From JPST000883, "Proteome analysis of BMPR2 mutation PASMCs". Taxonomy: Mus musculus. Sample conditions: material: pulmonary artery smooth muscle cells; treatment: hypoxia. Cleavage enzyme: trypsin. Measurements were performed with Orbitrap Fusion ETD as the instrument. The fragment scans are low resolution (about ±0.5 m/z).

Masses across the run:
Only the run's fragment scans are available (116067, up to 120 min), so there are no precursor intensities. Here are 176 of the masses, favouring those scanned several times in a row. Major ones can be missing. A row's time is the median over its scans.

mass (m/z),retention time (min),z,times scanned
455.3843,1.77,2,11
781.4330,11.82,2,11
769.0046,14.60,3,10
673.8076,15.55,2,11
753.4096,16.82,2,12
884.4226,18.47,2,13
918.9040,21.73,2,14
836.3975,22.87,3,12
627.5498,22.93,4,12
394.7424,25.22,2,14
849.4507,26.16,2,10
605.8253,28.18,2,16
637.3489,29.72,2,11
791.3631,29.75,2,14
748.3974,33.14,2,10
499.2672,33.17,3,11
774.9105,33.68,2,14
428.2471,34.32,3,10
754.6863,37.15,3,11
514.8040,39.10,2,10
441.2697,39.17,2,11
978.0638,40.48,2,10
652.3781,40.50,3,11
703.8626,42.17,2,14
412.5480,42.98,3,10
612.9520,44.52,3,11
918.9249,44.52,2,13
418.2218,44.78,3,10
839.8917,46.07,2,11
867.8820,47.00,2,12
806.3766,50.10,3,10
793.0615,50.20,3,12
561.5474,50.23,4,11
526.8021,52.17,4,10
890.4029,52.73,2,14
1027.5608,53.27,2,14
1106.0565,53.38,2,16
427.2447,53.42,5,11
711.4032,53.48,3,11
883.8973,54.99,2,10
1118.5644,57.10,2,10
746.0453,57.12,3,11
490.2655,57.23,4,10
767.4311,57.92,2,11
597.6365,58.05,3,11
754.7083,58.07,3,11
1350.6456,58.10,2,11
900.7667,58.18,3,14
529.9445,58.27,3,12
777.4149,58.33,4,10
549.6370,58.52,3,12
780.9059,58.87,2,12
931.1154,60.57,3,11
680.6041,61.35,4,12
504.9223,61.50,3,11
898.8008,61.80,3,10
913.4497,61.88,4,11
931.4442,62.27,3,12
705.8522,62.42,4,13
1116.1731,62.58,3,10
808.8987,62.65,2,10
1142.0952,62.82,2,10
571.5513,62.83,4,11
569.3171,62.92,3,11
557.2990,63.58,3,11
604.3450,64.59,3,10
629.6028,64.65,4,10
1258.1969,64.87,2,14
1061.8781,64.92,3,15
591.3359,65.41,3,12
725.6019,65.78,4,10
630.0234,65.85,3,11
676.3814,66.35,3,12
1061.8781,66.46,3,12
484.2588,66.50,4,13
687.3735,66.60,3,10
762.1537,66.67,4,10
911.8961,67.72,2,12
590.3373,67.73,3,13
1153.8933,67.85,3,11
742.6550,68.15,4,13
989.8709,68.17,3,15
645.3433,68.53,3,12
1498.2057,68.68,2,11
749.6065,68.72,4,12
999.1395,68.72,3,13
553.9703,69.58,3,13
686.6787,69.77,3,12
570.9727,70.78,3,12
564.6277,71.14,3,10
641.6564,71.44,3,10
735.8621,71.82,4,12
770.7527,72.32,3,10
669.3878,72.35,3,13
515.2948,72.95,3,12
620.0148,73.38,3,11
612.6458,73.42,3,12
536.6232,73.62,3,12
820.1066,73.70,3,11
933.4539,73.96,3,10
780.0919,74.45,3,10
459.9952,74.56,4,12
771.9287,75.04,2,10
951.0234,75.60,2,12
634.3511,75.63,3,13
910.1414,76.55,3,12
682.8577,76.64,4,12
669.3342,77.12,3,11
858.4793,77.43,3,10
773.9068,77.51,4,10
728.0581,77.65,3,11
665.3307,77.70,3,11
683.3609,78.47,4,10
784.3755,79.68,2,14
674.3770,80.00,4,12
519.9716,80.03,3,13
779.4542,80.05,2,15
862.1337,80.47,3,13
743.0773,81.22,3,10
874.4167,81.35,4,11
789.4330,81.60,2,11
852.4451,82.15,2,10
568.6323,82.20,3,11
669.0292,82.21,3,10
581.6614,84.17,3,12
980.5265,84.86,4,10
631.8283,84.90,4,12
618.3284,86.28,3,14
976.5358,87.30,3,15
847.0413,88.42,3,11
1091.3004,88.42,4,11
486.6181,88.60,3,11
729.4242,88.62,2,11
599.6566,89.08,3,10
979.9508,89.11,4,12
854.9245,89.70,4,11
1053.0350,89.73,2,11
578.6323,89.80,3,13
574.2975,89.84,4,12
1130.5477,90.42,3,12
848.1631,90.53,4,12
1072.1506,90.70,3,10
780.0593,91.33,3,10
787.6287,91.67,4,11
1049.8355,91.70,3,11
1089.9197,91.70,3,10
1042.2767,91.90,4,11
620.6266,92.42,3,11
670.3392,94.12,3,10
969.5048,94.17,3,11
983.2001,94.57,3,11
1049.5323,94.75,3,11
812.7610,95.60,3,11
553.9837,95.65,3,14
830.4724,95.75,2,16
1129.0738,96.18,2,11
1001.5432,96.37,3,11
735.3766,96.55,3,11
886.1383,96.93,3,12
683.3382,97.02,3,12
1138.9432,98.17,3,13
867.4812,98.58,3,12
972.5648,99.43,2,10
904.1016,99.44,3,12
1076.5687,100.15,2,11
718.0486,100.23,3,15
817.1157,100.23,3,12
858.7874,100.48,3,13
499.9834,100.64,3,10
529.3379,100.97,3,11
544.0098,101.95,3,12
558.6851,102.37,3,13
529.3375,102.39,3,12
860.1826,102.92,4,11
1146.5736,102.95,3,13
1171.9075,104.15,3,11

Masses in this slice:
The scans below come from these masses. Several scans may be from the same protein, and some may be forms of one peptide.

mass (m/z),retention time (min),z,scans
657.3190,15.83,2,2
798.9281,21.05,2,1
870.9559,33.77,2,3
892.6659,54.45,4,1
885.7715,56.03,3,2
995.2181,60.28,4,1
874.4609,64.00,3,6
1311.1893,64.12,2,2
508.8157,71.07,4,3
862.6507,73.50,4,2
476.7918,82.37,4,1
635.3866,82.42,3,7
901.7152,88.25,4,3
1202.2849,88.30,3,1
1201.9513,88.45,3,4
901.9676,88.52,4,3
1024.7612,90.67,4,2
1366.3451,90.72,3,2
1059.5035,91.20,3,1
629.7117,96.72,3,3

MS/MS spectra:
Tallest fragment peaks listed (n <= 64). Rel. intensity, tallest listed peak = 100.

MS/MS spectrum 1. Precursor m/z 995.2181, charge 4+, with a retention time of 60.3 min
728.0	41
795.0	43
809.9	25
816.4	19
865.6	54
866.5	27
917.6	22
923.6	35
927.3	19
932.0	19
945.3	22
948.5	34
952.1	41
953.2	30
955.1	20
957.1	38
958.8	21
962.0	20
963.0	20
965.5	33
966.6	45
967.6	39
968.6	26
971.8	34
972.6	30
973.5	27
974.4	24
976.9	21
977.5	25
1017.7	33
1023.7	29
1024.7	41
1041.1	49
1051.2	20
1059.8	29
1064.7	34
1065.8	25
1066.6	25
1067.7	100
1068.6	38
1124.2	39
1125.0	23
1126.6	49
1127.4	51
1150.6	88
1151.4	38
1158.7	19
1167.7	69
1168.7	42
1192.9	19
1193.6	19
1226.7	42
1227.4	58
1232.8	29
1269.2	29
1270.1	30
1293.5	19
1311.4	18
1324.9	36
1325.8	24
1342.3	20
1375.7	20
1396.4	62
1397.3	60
ID: VAQTQAGEAAGGWTGQESLSDSDPEMWELLQREKDR as its M+2 isotope
ID confidence: strong, 85%
Alternative assignments: none of these (very weak, 15%)
Assigned peaks: y19 2+ (1167.7); y22 2+ +GQE (1324.9); y27 3+ (1041.1); y28 3+ +A (1064.7); y33 3+ (1226.7); b10 (927.3); b13 +GGW (1227.4); b20 2+ (965.5); b18 2+ or y13 2+ (865.6); y18 2+ or b23 2+ (1124.2)

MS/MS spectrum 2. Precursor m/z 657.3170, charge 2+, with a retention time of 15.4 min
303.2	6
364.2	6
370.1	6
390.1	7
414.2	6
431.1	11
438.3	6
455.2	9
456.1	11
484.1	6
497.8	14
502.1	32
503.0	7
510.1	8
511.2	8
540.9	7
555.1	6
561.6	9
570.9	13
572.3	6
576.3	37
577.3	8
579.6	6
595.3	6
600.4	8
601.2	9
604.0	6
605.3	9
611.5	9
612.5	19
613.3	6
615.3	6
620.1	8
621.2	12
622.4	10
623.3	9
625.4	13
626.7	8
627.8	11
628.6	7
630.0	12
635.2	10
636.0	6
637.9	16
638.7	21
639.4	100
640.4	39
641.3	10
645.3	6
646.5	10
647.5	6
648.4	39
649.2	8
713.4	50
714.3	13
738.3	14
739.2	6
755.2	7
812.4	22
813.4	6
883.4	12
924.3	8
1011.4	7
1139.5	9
ID: [+42.0106]-MEQAVHGESKR
ID confidence: very strong, 99%
Assigned peaks: y2 +KR (303.2); y3 +S (390.1); y5 +GE (576.3); y6 +H (713.4); y7 +V (812.4); y8 +A (883.4); y10 2+ +EQ (570.9); b3 +[+42.0106]-MEQ (431.1); b4 +A (502.1); b5 +V (601.2); b6 +H (738.3); b8 +GE (924.3); b10 +SK (1139.5); b3-NH3 (414.2); b4-H2O (484.1); prec-H2O 2+ (648.4); b4 13C (503.0); y5 13C (577.3); y6 13C (714.3); b6 13C (739.2); y7 13C (813.4)

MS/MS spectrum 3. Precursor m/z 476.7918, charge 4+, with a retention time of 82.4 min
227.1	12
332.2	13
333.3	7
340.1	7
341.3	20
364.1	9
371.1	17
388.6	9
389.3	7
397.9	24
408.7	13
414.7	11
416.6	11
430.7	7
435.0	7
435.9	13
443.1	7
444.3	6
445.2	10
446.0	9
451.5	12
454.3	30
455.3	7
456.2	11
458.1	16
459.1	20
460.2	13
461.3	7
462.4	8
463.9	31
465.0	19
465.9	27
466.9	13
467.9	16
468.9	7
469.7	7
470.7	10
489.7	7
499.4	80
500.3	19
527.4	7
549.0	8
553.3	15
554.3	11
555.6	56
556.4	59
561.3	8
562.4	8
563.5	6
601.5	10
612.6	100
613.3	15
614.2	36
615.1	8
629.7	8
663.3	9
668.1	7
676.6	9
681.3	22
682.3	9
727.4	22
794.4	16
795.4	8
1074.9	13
ID: QLPDVQLLAQQLLLRR
ID confidence: strong, 90%
Assigned peaks: y7 2+ (463.9); y8 2+ +A (499.4); y9 2+ +L (555.6); y9 3+ (371.1); y10 2+ +L (612.6); y10 3+ (408.7); y11 2+ +Q (676.6); y11 3+ (451.5); b5 (553.3); b6 +Q (681.3); b7 +L (794.4); b9 2+ +LA (489.7); b6-H2O (663.3); b8-H2O 2+ (445.2); b4 or b8 2+ (454.3); b6 13C (682.3); b7 13C (795.4)

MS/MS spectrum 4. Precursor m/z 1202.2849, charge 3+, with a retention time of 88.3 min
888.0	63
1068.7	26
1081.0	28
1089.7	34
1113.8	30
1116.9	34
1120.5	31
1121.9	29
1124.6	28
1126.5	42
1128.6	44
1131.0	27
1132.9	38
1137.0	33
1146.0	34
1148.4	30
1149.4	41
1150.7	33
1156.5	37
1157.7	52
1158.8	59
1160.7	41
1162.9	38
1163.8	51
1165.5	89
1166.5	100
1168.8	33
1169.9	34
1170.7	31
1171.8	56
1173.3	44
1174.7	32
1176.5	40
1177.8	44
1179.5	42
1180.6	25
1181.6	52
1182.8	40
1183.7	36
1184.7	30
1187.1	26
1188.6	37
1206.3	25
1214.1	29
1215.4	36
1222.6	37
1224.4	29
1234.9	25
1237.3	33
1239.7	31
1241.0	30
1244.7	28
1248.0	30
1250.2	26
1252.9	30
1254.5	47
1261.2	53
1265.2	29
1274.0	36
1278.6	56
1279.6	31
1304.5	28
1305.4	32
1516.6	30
ID: ISATSIFFESMPYKLNPQTGLIDYDQLALTAR as its M+1 isotope
ID confidence: very weak, 25%
Alternative assignments: none of these (moderate, 75%)
Assigned peaks: y10 (1165.5); y11 +I (1278.6); y16 2+ (888.0); y22 2+ (1261.2); y23 2+ +S (1304.5); y26 2+ +FFE (1516.6); b21 2+ (1163.8); y21-NH3 2+ or y21-H2O 2+ (1187.1); y11 13C (1279.6)

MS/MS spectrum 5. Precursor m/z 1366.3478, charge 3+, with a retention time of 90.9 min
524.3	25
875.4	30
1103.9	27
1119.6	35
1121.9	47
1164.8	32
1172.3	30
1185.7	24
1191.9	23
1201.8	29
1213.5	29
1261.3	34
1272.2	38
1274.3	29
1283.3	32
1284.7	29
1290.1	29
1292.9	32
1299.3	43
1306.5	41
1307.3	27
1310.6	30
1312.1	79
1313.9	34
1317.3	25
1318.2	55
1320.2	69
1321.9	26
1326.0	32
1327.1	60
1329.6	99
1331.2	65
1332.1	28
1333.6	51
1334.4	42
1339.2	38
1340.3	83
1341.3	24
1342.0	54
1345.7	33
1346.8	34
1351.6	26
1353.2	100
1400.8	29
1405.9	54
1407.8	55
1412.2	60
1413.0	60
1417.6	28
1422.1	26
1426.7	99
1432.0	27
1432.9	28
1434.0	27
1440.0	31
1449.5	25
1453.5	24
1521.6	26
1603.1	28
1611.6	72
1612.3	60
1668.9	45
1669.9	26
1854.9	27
ID: ALEAFDLDPAQWGVNVQPYSGSPANLAAYTALLQPHDR as its M+1 isotope
ID confidence: weak, 60%
Alternative assignments: none of these (weak, 40%)
Assigned peaks: y4 (524.3); y11 (1284.7); y21 2+ (1121.9); y22 2+ +Q (1185.7); y25 2+ +VNV (1342.0); y30 2+ (1611.6); y31 2+ +D (1668.9); b8 (875.4); b17 (1854.9); b22-H2O 2+ (1164.8)

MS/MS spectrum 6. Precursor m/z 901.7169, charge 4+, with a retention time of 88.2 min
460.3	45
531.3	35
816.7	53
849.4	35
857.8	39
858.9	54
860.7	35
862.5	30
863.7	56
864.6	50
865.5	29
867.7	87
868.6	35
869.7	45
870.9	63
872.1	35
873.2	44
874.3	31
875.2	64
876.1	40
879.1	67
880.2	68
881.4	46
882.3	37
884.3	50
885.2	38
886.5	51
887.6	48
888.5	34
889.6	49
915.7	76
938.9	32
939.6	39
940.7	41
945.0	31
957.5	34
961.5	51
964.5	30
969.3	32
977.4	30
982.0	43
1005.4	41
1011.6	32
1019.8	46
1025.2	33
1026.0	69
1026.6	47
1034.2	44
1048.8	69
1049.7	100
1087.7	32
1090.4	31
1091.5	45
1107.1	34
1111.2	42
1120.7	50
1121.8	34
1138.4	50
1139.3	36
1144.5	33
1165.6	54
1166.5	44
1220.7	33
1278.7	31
ID: ISATSIFFESMPYKLNPQTGLIDYDQLALTAR
ID confidence: strong, 90%
Assigned peaks: y5 (531.3); y10 (1165.6); y11 +I (1278.7); y17 2+ (945.0); b16 2+ (915.7); b20 2+ (1107.1); y4 or b5 (460.3); y10 13C (1166.5)

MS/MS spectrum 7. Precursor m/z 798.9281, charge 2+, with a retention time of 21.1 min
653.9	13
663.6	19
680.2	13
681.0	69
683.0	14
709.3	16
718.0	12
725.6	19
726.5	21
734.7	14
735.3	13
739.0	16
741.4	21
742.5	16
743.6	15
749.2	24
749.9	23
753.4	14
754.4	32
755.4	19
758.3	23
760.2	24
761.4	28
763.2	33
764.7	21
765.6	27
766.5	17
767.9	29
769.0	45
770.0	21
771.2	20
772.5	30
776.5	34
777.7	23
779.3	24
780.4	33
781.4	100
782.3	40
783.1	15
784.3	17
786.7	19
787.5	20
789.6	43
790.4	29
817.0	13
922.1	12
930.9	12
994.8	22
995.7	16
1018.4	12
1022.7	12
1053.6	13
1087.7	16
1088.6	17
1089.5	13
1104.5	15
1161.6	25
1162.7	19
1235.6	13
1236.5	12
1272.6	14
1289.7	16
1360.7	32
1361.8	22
ID: VHAQGPGLKEAFTNK
ID confidence: very strong, 99%
Assigned peaks: y6 (709.3); y10 (1104.5); y11 +G (1161.6); y12 +Q (1289.7); y13 +A (1360.7); y13 2+ (681.0); b11 (1088.6); b12 +F (1235.6); prec-H2O 2+ (789.6); b11 13C (1089.5); y11 13C (1162.7); b12 13C (1236.5); y13 13C (1361.8)

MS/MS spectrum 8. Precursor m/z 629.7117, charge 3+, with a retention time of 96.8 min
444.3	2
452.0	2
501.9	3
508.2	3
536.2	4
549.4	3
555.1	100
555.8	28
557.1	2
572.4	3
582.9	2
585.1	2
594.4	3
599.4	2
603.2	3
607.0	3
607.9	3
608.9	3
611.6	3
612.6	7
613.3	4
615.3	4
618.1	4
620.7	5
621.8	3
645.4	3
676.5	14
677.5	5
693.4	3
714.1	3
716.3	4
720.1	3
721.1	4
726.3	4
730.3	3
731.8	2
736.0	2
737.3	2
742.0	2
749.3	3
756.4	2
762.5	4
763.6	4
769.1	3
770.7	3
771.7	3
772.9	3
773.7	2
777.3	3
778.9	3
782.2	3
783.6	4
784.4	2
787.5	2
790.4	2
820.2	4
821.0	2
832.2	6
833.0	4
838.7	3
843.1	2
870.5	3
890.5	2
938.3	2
Compared with scan 3, the neutral mass is about 17.02 Da lighter. Shared peaks include that scan's y9 2+ and y11 2+. Moved by the same mass: that scan's b7 to 777.3.
ID: [-17.0265]-QLPDVQLLAQQLLLRR
ID confidence: very strong, 99%
Assigned peaks: y3 +LRR (444.3); y9 2+ (555.8); y11 2+ +QL (676.5); y14 3+ +PDV (555.1); b7 (777.3); b8 +L (890.5)

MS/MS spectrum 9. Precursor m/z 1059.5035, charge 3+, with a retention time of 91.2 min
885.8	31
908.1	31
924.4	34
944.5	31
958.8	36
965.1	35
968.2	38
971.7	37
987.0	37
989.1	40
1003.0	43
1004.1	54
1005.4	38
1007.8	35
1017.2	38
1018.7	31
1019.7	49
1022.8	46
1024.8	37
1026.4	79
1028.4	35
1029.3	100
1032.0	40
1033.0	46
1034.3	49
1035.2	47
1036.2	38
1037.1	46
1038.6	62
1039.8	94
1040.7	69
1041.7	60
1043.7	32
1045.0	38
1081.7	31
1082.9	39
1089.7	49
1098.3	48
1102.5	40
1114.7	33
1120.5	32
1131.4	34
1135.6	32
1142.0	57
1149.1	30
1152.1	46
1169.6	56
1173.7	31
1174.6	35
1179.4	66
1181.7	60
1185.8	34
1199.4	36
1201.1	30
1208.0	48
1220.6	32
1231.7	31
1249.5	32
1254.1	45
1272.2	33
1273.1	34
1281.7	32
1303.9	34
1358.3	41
ID: unassigned

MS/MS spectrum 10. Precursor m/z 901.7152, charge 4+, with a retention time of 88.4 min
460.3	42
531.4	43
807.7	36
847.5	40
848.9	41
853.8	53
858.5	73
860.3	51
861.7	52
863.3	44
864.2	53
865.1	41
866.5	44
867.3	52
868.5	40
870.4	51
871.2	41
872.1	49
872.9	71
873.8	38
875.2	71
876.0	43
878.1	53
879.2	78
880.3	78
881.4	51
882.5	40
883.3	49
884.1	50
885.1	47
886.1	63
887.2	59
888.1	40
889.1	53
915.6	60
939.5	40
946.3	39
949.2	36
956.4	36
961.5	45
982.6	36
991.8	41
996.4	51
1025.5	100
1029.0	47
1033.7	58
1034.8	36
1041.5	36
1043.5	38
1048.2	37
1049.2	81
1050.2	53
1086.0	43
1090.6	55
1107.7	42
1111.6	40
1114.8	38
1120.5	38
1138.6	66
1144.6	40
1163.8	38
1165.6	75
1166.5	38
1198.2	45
Same precursor as scan 6 and at about the same time. The peaks in common include scan 6's b16 2+, y5 and y10.
ID: ISATSIFFESMPYKLNPQTGLIDYDQLALTAR
ID confidence: strong, 90%
Assigned peaks: y4 (460.3); y5 +A (531.4); y10 (1165.6); b8 (867.3); b9 +E (996.4); b16 2+ (915.6); b21 2+ (1163.8); y10 13C (1166.5)

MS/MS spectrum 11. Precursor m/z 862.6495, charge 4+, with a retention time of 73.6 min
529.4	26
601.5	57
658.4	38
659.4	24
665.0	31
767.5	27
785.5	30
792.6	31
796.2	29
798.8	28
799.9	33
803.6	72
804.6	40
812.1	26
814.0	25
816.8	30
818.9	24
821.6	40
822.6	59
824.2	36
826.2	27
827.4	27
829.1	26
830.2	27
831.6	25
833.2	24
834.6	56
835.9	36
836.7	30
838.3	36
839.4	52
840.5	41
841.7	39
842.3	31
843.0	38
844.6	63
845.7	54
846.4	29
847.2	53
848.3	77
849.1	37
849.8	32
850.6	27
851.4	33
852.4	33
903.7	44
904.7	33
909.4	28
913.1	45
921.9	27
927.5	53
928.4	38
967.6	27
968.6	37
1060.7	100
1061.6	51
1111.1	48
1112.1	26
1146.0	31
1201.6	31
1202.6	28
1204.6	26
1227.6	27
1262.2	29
ID: VAQTQAGEAAGGWTGQESLSDSDPEMWELLQR
ID confidence: strong, 90%
Assigned peaks: y4 (529.4); y5 +E (658.4); y6 +W (844.6); y9 +PEM (1201.6); y18 2+ (1060.7); y19 2+ +T (1111.1); b8 (785.5); b10 +AA (927.5); b13 +GGW (1227.6); b19 2+ (921.9); y6-NH3 (827.4); b8-H2O (767.5); b10-H2O (909.4); b11-NH3 (967.6); b10 13C (928.4); y9 13C (1202.6)

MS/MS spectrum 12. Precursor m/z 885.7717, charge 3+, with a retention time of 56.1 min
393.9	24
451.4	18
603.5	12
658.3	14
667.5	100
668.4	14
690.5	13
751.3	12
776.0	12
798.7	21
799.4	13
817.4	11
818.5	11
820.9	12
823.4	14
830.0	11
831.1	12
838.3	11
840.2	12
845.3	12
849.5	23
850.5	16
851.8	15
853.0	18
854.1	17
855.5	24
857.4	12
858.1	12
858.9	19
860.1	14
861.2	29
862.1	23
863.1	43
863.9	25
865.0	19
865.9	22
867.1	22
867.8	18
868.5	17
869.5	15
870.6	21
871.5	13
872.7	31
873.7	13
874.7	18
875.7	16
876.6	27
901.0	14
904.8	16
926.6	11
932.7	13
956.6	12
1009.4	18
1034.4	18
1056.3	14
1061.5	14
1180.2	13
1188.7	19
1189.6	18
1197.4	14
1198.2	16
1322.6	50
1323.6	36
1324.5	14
ID: TC[+57.0215]PYVSFRVPDYPGDDGSVLVRR
ID confidence: strong, 90%
Assigned peaks: y7 2+ (393.9); y12 2+ (667.5); y16 2+ (901.0); b7 (855.5); b11 (1322.6); b16-H2O 2+ (926.6); b11 13C (1323.6)

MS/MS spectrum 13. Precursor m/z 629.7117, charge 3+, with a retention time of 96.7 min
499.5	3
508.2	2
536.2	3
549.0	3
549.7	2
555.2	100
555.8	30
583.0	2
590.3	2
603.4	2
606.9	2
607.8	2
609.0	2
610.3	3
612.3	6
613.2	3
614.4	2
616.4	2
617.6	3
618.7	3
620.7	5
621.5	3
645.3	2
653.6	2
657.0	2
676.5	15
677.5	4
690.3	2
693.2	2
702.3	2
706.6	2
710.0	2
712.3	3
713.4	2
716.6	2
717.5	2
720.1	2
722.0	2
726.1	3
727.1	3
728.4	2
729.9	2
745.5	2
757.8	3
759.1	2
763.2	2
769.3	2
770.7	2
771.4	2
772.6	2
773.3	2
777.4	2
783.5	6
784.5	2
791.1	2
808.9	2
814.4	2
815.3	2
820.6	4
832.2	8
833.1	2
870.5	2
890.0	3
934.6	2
Same precursor as scan 8 and at about the same time. Recurring here: scan 8's b7, y9 2+, y11 2+ and y14 3+.
ID: [-17.0265]-QLPDVQLLAQQLLLRR
ID confidence: strong, 90%
Assigned peaks: y9 2+ (555.8); y11 2+ +QL (676.5); y14 2+ +PDV (832.2); y14 3+ (555.2); b7 (777.4)

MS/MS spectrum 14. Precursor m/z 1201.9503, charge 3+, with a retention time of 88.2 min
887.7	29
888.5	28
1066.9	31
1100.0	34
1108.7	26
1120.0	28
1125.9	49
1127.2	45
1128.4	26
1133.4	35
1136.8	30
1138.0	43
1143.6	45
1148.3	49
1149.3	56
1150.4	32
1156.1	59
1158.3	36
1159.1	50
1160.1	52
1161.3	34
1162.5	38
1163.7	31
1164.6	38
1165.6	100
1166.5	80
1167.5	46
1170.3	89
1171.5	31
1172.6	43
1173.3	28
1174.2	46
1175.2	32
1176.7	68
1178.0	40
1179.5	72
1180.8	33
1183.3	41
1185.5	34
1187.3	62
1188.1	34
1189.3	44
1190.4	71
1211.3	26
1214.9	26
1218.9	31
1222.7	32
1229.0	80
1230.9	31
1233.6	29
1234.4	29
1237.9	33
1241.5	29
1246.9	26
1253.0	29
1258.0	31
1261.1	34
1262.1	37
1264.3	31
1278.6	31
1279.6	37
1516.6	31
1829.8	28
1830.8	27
ID: ISATSIFFESMPYKLNPQTGLIDYDQLALTAR
ID confidence: weak, 60%
Alternative assignments: none of these (weak, 40%)
Assigned peaks: y10 (1165.6); y11 +I (1278.6); y22 2+ (1261.1); y26 2+ (1516.6); y31 3+ (1164.6); b16 (1829.8); b22-H2O 2+ (1211.3); y8 or y16 2+ (887.7); y10 13C (1166.5); b16 13C (1830.8)

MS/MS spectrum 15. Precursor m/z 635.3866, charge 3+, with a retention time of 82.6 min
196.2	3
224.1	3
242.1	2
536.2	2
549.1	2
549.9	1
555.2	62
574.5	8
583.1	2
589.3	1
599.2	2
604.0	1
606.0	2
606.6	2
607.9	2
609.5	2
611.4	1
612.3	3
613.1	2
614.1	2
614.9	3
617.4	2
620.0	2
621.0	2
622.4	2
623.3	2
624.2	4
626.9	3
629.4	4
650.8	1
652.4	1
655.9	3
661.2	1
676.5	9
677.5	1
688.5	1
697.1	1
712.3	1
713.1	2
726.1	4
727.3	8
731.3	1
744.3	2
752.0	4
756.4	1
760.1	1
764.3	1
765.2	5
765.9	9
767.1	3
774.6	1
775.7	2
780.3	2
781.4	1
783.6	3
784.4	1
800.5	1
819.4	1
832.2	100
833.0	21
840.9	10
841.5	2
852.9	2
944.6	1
Compared with scan 13, the neutral mass is about 17.02 Da heavier. The peaks in common include that scan's y11 2+, y14 2+ and y14 3+.
ID: QLPDVQLLAQQLLLRR
ID confidence: strong, 90%
Assigned peaks: y10 2+ (612.3); y11 2+ +Q (676.5); y12 2+ +V (726.1); y13 2+ +D (783.6); y14 2+ +P (832.2); y14 3+ (555.2); b2-H2O (224.1); prec-H2O 3+ (629.4)

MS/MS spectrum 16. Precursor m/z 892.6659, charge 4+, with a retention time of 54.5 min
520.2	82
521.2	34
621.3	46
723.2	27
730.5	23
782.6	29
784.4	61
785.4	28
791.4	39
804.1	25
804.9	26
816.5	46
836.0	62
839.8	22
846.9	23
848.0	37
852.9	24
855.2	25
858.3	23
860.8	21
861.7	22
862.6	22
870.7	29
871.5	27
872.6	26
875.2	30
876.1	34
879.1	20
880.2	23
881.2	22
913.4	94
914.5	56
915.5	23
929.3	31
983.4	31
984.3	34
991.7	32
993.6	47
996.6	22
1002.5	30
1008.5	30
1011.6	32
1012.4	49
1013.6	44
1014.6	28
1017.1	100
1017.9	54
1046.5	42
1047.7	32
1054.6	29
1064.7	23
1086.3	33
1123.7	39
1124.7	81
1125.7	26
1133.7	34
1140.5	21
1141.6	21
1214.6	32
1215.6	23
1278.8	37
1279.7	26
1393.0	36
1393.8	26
ID: AQITNPSGASTEC[+57.0215]FVKDNADGTYQVEYTPFEK
ID confidence: strong, 90%
Assigned peaks: y4 (520.2); y5 +T (621.3); y6 +Y (784.4); y7 +E (913.4); y8 +V (1012.4); y9 +Q (1140.5); y30 3+ (1123.7); b16 2+ (846.9); b19 2+ +DNA (996.6); b23 2+ (1214.6); b24 2+ +Q (1278.8); b26 2+ +VE (1393.0); y4 13C (521.2); y6 13C (785.4); y7 13C (914.5)

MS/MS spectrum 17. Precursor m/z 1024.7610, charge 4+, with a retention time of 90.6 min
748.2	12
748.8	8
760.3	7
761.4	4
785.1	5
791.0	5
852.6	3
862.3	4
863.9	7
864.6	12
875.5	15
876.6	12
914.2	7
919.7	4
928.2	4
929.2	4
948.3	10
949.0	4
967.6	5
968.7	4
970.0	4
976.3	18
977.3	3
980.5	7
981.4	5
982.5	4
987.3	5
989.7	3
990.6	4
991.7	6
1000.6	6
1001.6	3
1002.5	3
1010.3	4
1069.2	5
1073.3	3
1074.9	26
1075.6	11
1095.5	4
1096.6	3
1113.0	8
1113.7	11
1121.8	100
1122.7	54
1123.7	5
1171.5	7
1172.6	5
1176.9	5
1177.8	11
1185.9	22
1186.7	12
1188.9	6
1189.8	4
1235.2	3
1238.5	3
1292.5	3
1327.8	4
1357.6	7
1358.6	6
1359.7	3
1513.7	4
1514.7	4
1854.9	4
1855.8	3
ID: ALEAFDLDPAQWGVNVQPYSGSPANLAAYTALLQPHDR
ID confidence: strong, 90%
Assigned peaks: y18 2+ (948.3); y19 2+ +S (991.7); y20 2+ +Y (1073.3); y21 2+ +P (1121.8); y22 2+ +Q (1185.9); y23 2+ +V (1235.2); y30 3+ (1074.9); b7 (760.3); b8 +D (875.5); b11 +PAQ (1171.5); b12 +W (1357.6); b14 +GV (1513.7); b17 +NVQ (1854.9); y21 3+ or y6-NH3 (748.2); b18 2+ or y27 3+ (976.3); b7 13C (761.4); b11 13C (1172.6); b12 13C (1358.6); b17 13C (1855.8)

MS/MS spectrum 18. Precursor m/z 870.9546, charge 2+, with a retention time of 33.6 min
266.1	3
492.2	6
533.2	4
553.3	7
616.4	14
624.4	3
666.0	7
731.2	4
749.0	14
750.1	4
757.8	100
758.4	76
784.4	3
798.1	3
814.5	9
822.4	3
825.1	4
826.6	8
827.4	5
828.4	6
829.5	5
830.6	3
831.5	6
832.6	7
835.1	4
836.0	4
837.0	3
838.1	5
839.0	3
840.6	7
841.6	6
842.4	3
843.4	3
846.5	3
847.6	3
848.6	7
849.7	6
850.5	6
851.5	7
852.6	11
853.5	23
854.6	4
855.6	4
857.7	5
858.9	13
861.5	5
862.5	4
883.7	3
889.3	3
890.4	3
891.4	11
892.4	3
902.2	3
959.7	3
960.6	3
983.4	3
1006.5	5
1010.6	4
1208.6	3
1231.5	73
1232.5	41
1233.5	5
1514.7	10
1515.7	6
ID: ILPSVPKDC[+57.0215]PTPMGTK
ID confidence: very strong, 99%
Assigned peaks: y5 (533.2); y7 +PT (731.2); y8 +C[+57.0215] (891.4); y9 +D (1006.5); y11 +PK (1231.5); y12 2+ +V (666.0); y14 +PS (1514.7); y14 2+ (757.8); y15 2+ +L (814.5); b9 (1010.6); b11 +PT (1208.6); y14-H2O 2+ (749.0); b5-H2O (492.2); b8-H2O (832.6); y11 2+ or y6-H2O (616.4); y8 13C (892.4); y11 13C (1232.5); y14 13C (1515.7)

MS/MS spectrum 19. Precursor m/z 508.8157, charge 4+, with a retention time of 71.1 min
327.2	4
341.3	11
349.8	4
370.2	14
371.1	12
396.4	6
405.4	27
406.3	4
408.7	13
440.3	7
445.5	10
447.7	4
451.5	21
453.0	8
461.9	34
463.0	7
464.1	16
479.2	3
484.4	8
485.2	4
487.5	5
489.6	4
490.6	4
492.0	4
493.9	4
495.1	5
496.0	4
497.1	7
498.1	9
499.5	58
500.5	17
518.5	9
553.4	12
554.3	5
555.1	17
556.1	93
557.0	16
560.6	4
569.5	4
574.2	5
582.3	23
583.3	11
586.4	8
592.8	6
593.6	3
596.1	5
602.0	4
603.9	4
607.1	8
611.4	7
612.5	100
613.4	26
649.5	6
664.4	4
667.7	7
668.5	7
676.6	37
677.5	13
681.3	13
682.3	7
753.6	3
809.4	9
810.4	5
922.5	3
Compared with scan 3, this peptide measures about 128.10 Da heavier. Recurring here: scan 3's y8 2+, y9 2+, y10 2+, y10 3+, y11 2+ and y11 3+. Shifted by that mass: that scan's b5 to 681.3 (b6 here), b6 to 809.4 (b7 here), b7 to 922.5 (b8 here).
ID: KQLPDVQLLAQQLLLRR
ID confidence: very strong, 99%
Assigned peaks: y8 2+ (499.5); y9 2+ +L (556.1); y10 2+ +L (612.5); y10 3+ (408.7); y11 2+ +Q (676.6); y11 3+ (451.5); b3 +KQL (370.2); b5 +PD (582.3); b6 +V (681.3); b6 2+ (341.3); b7 +Q (809.4); b7 2+ (405.4); b8 +L (922.5); b8 2+ (461.9); b9 2+ +L (518.5); b5 13C (583.3); b6 13C (682.3); b7 13C (810.4)

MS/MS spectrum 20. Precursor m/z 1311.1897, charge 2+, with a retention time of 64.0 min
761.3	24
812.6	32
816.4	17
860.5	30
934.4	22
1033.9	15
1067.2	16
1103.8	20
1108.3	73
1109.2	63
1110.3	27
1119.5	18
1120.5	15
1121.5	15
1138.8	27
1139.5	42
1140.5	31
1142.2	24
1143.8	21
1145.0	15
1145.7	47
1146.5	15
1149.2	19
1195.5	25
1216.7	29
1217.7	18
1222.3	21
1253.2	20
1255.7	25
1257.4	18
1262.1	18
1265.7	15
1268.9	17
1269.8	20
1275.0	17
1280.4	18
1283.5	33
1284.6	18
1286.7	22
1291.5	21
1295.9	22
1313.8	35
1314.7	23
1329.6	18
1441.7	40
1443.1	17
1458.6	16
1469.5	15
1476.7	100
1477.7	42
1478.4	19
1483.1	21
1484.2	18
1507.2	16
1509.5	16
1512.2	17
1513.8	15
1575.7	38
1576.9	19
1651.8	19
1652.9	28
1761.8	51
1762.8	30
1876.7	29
ID: LKYQVLDGEVYPPSVEQASVLMR
ID confidence: strong, 90%
Assigned peaks: y10 (1119.5); y11 +P (1216.7); y12 +P (1313.8); y13 +Y (1476.7); y14 +V (1575.7); y16 +GE (1761.8); y17 +D (1876.7); b7 (860.5); b10 +GEV (1145.7); y10 13C (1120.5); b10 13C (1146.5); y11 13C (1217.7); y12 13C (1314.7); y13 13C (1477.7); y14 13C (1576.9); y16 13C (1762.8)

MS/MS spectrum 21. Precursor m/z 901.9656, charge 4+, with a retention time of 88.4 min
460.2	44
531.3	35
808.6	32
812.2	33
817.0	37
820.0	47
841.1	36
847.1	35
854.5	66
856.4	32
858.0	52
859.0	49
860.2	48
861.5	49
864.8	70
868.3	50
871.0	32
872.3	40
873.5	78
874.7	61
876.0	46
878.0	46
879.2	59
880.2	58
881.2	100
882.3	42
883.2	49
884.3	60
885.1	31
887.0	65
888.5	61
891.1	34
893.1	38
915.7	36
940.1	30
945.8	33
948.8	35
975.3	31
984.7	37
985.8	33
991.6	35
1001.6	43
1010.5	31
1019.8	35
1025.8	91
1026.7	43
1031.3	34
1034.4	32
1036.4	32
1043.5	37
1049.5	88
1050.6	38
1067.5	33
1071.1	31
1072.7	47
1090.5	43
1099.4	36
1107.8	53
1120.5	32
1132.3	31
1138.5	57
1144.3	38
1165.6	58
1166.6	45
ID: ISATSIFFESMPYKLNPQTGLIDYDQLALTAR as its M+1 isotope
ID confidence: very weak, 35%
Alternative assignments: none of these (moderate, 65%)
Assigned peaks: y5 (531.3); y10 (1165.6); y18 2+ (1001.6); b16 2+ (915.7); y4 or b5 (460.2); y10 13C (1166.6)

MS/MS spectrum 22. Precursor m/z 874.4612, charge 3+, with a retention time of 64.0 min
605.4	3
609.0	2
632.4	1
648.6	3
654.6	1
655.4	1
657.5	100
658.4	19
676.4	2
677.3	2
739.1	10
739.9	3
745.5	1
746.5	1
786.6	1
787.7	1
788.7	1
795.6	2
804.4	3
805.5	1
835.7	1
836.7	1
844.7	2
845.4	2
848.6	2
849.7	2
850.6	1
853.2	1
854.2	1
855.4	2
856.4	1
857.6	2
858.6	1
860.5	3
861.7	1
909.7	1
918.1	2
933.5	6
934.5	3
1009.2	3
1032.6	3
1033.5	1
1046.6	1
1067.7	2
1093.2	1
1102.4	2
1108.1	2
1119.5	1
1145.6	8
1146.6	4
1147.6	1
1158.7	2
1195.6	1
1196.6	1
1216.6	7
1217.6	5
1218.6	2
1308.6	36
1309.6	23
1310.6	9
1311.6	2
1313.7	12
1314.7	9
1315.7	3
Same neutral mass as scan 20, in a different charge state and at about the same time. Shared peaks include that scan's b7, b10, y11 and y12.
ID: LKYQVLDGEVYPPSVEQASVLMR
ID confidence: very strong, 99%
Assigned peaks: y5 (605.4); y6 +A (676.4); y7 +Q (804.4); y8 +E (933.5); y9 +V (1032.6); y11 +PS (1216.6); y11 2+ (609.0); y12 +P (1313.7); y12 2+ (657.5); y13 2+ +Y (739.1); b7 (860.5); b10 +GEV (1145.6); b11 +Y (1308.6); b14 2+ +PPS (795.6); b15 2+ +V (845.4); b18 2+ +EQA (1009.2); y7 13C (805.5); y8 13C (934.5); y9 13C (1033.5); b10 13C (1146.6); y11 13C (1217.6); b11 13C (1309.6); y12 13C (1314.7)

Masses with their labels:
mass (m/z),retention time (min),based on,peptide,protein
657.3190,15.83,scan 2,[+42.0106]-MEQAVHGESKR,Nsdhl
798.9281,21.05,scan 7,VHAQGPGLKEAFTNK,Flnb
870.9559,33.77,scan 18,ILPSVPKDC[+57.0215]PTPMGTK,Ptgs1
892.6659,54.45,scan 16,AQITNPSGASTEC[+57.0215]FVKDNADGTYQVEYTPFEK,Flnb
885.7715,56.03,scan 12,TC[+57.0215]PYVSFRVPDYPGDDGSVLVRR,Ptgs1
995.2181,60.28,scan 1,VAQTQAGEAAGGWTGQESLSDSDPEMWELLQREKDR as its M+2 isotope,Shmt2
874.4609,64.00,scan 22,LKYQVLDGEVYPPSVEQASVLMR,Ptgs1
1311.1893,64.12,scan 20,LKYQVLDGEVYPPSVEQASVLMR,Ptgs1
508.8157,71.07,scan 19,KQLPDVQLLAQQLLLRR,Ptgs1
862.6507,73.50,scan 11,VAQTQAGEAAGGWTGQESLSDSDPEMWELLQR,Shmt2
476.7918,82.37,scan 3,QLPDVQLLAQQLLLRR,Ptgs1
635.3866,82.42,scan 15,QLPDVQLLAQQLLLRR,Ptgs1
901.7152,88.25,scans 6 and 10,ISATSIFFESMPYKLNPQTGLIDYDQLALTAR,Shmt2
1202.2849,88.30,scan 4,ISATSIFFESMPYKLNPQTGLIDYDQLALTAR as its M+1 isotope (only a guess),"Shmt2, if the peptide is right"
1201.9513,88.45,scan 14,ISATSIFFESMPYKLNPQTGLIDYDQLALTAR (uncertain),"Shmt2, if the peptide is right"
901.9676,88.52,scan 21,ISATSIFFESMPYKLNPQTGLIDYDQLALTAR as its M+1 isotope (only a guess),"Shmt2, if the peptide is right"
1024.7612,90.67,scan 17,ALEAFDLDPAQWGVNVQPYSGSPANLAAYTALLQPHDR,Shmt2
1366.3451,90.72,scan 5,ALEAFDLDPAQWGVNVQPYSGSPANLAAYTALLQPHDR as its M+1 isotope (uncertain),"Shmt2, if the peptide is right"
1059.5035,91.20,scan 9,not assigned,-
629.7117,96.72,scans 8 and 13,[-17.0265]-QLPDVQLLAQQLLLRR,Ptgs1

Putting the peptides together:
- Scans 1, 6, 10, 11 and 17: 4 peptides of Serine hydroxymethyltransferase, mitochondrial (Shmt2, Q9CZN7). These scans cover residues 31-66, 123-160 and 183-214 of its 504 residues. Scans 4, 5, 14 and 21 may belong here too.
- Scans 3, 8, 12, 13, 15, 18, 19, 20 and 22: 5 peptides of Prostaglandin G/H synthase 1 (Ptgs1, P22437). These scans cover residues 153-168, 171-187, 254-276 and 576-598 of its 602 residues.
- Scans 7 and 16: 2 peptides of Filamin-B (Flnb, Q80X90). These scans cover residues 1268-1299 and 1331-1345 of its 2602 residues.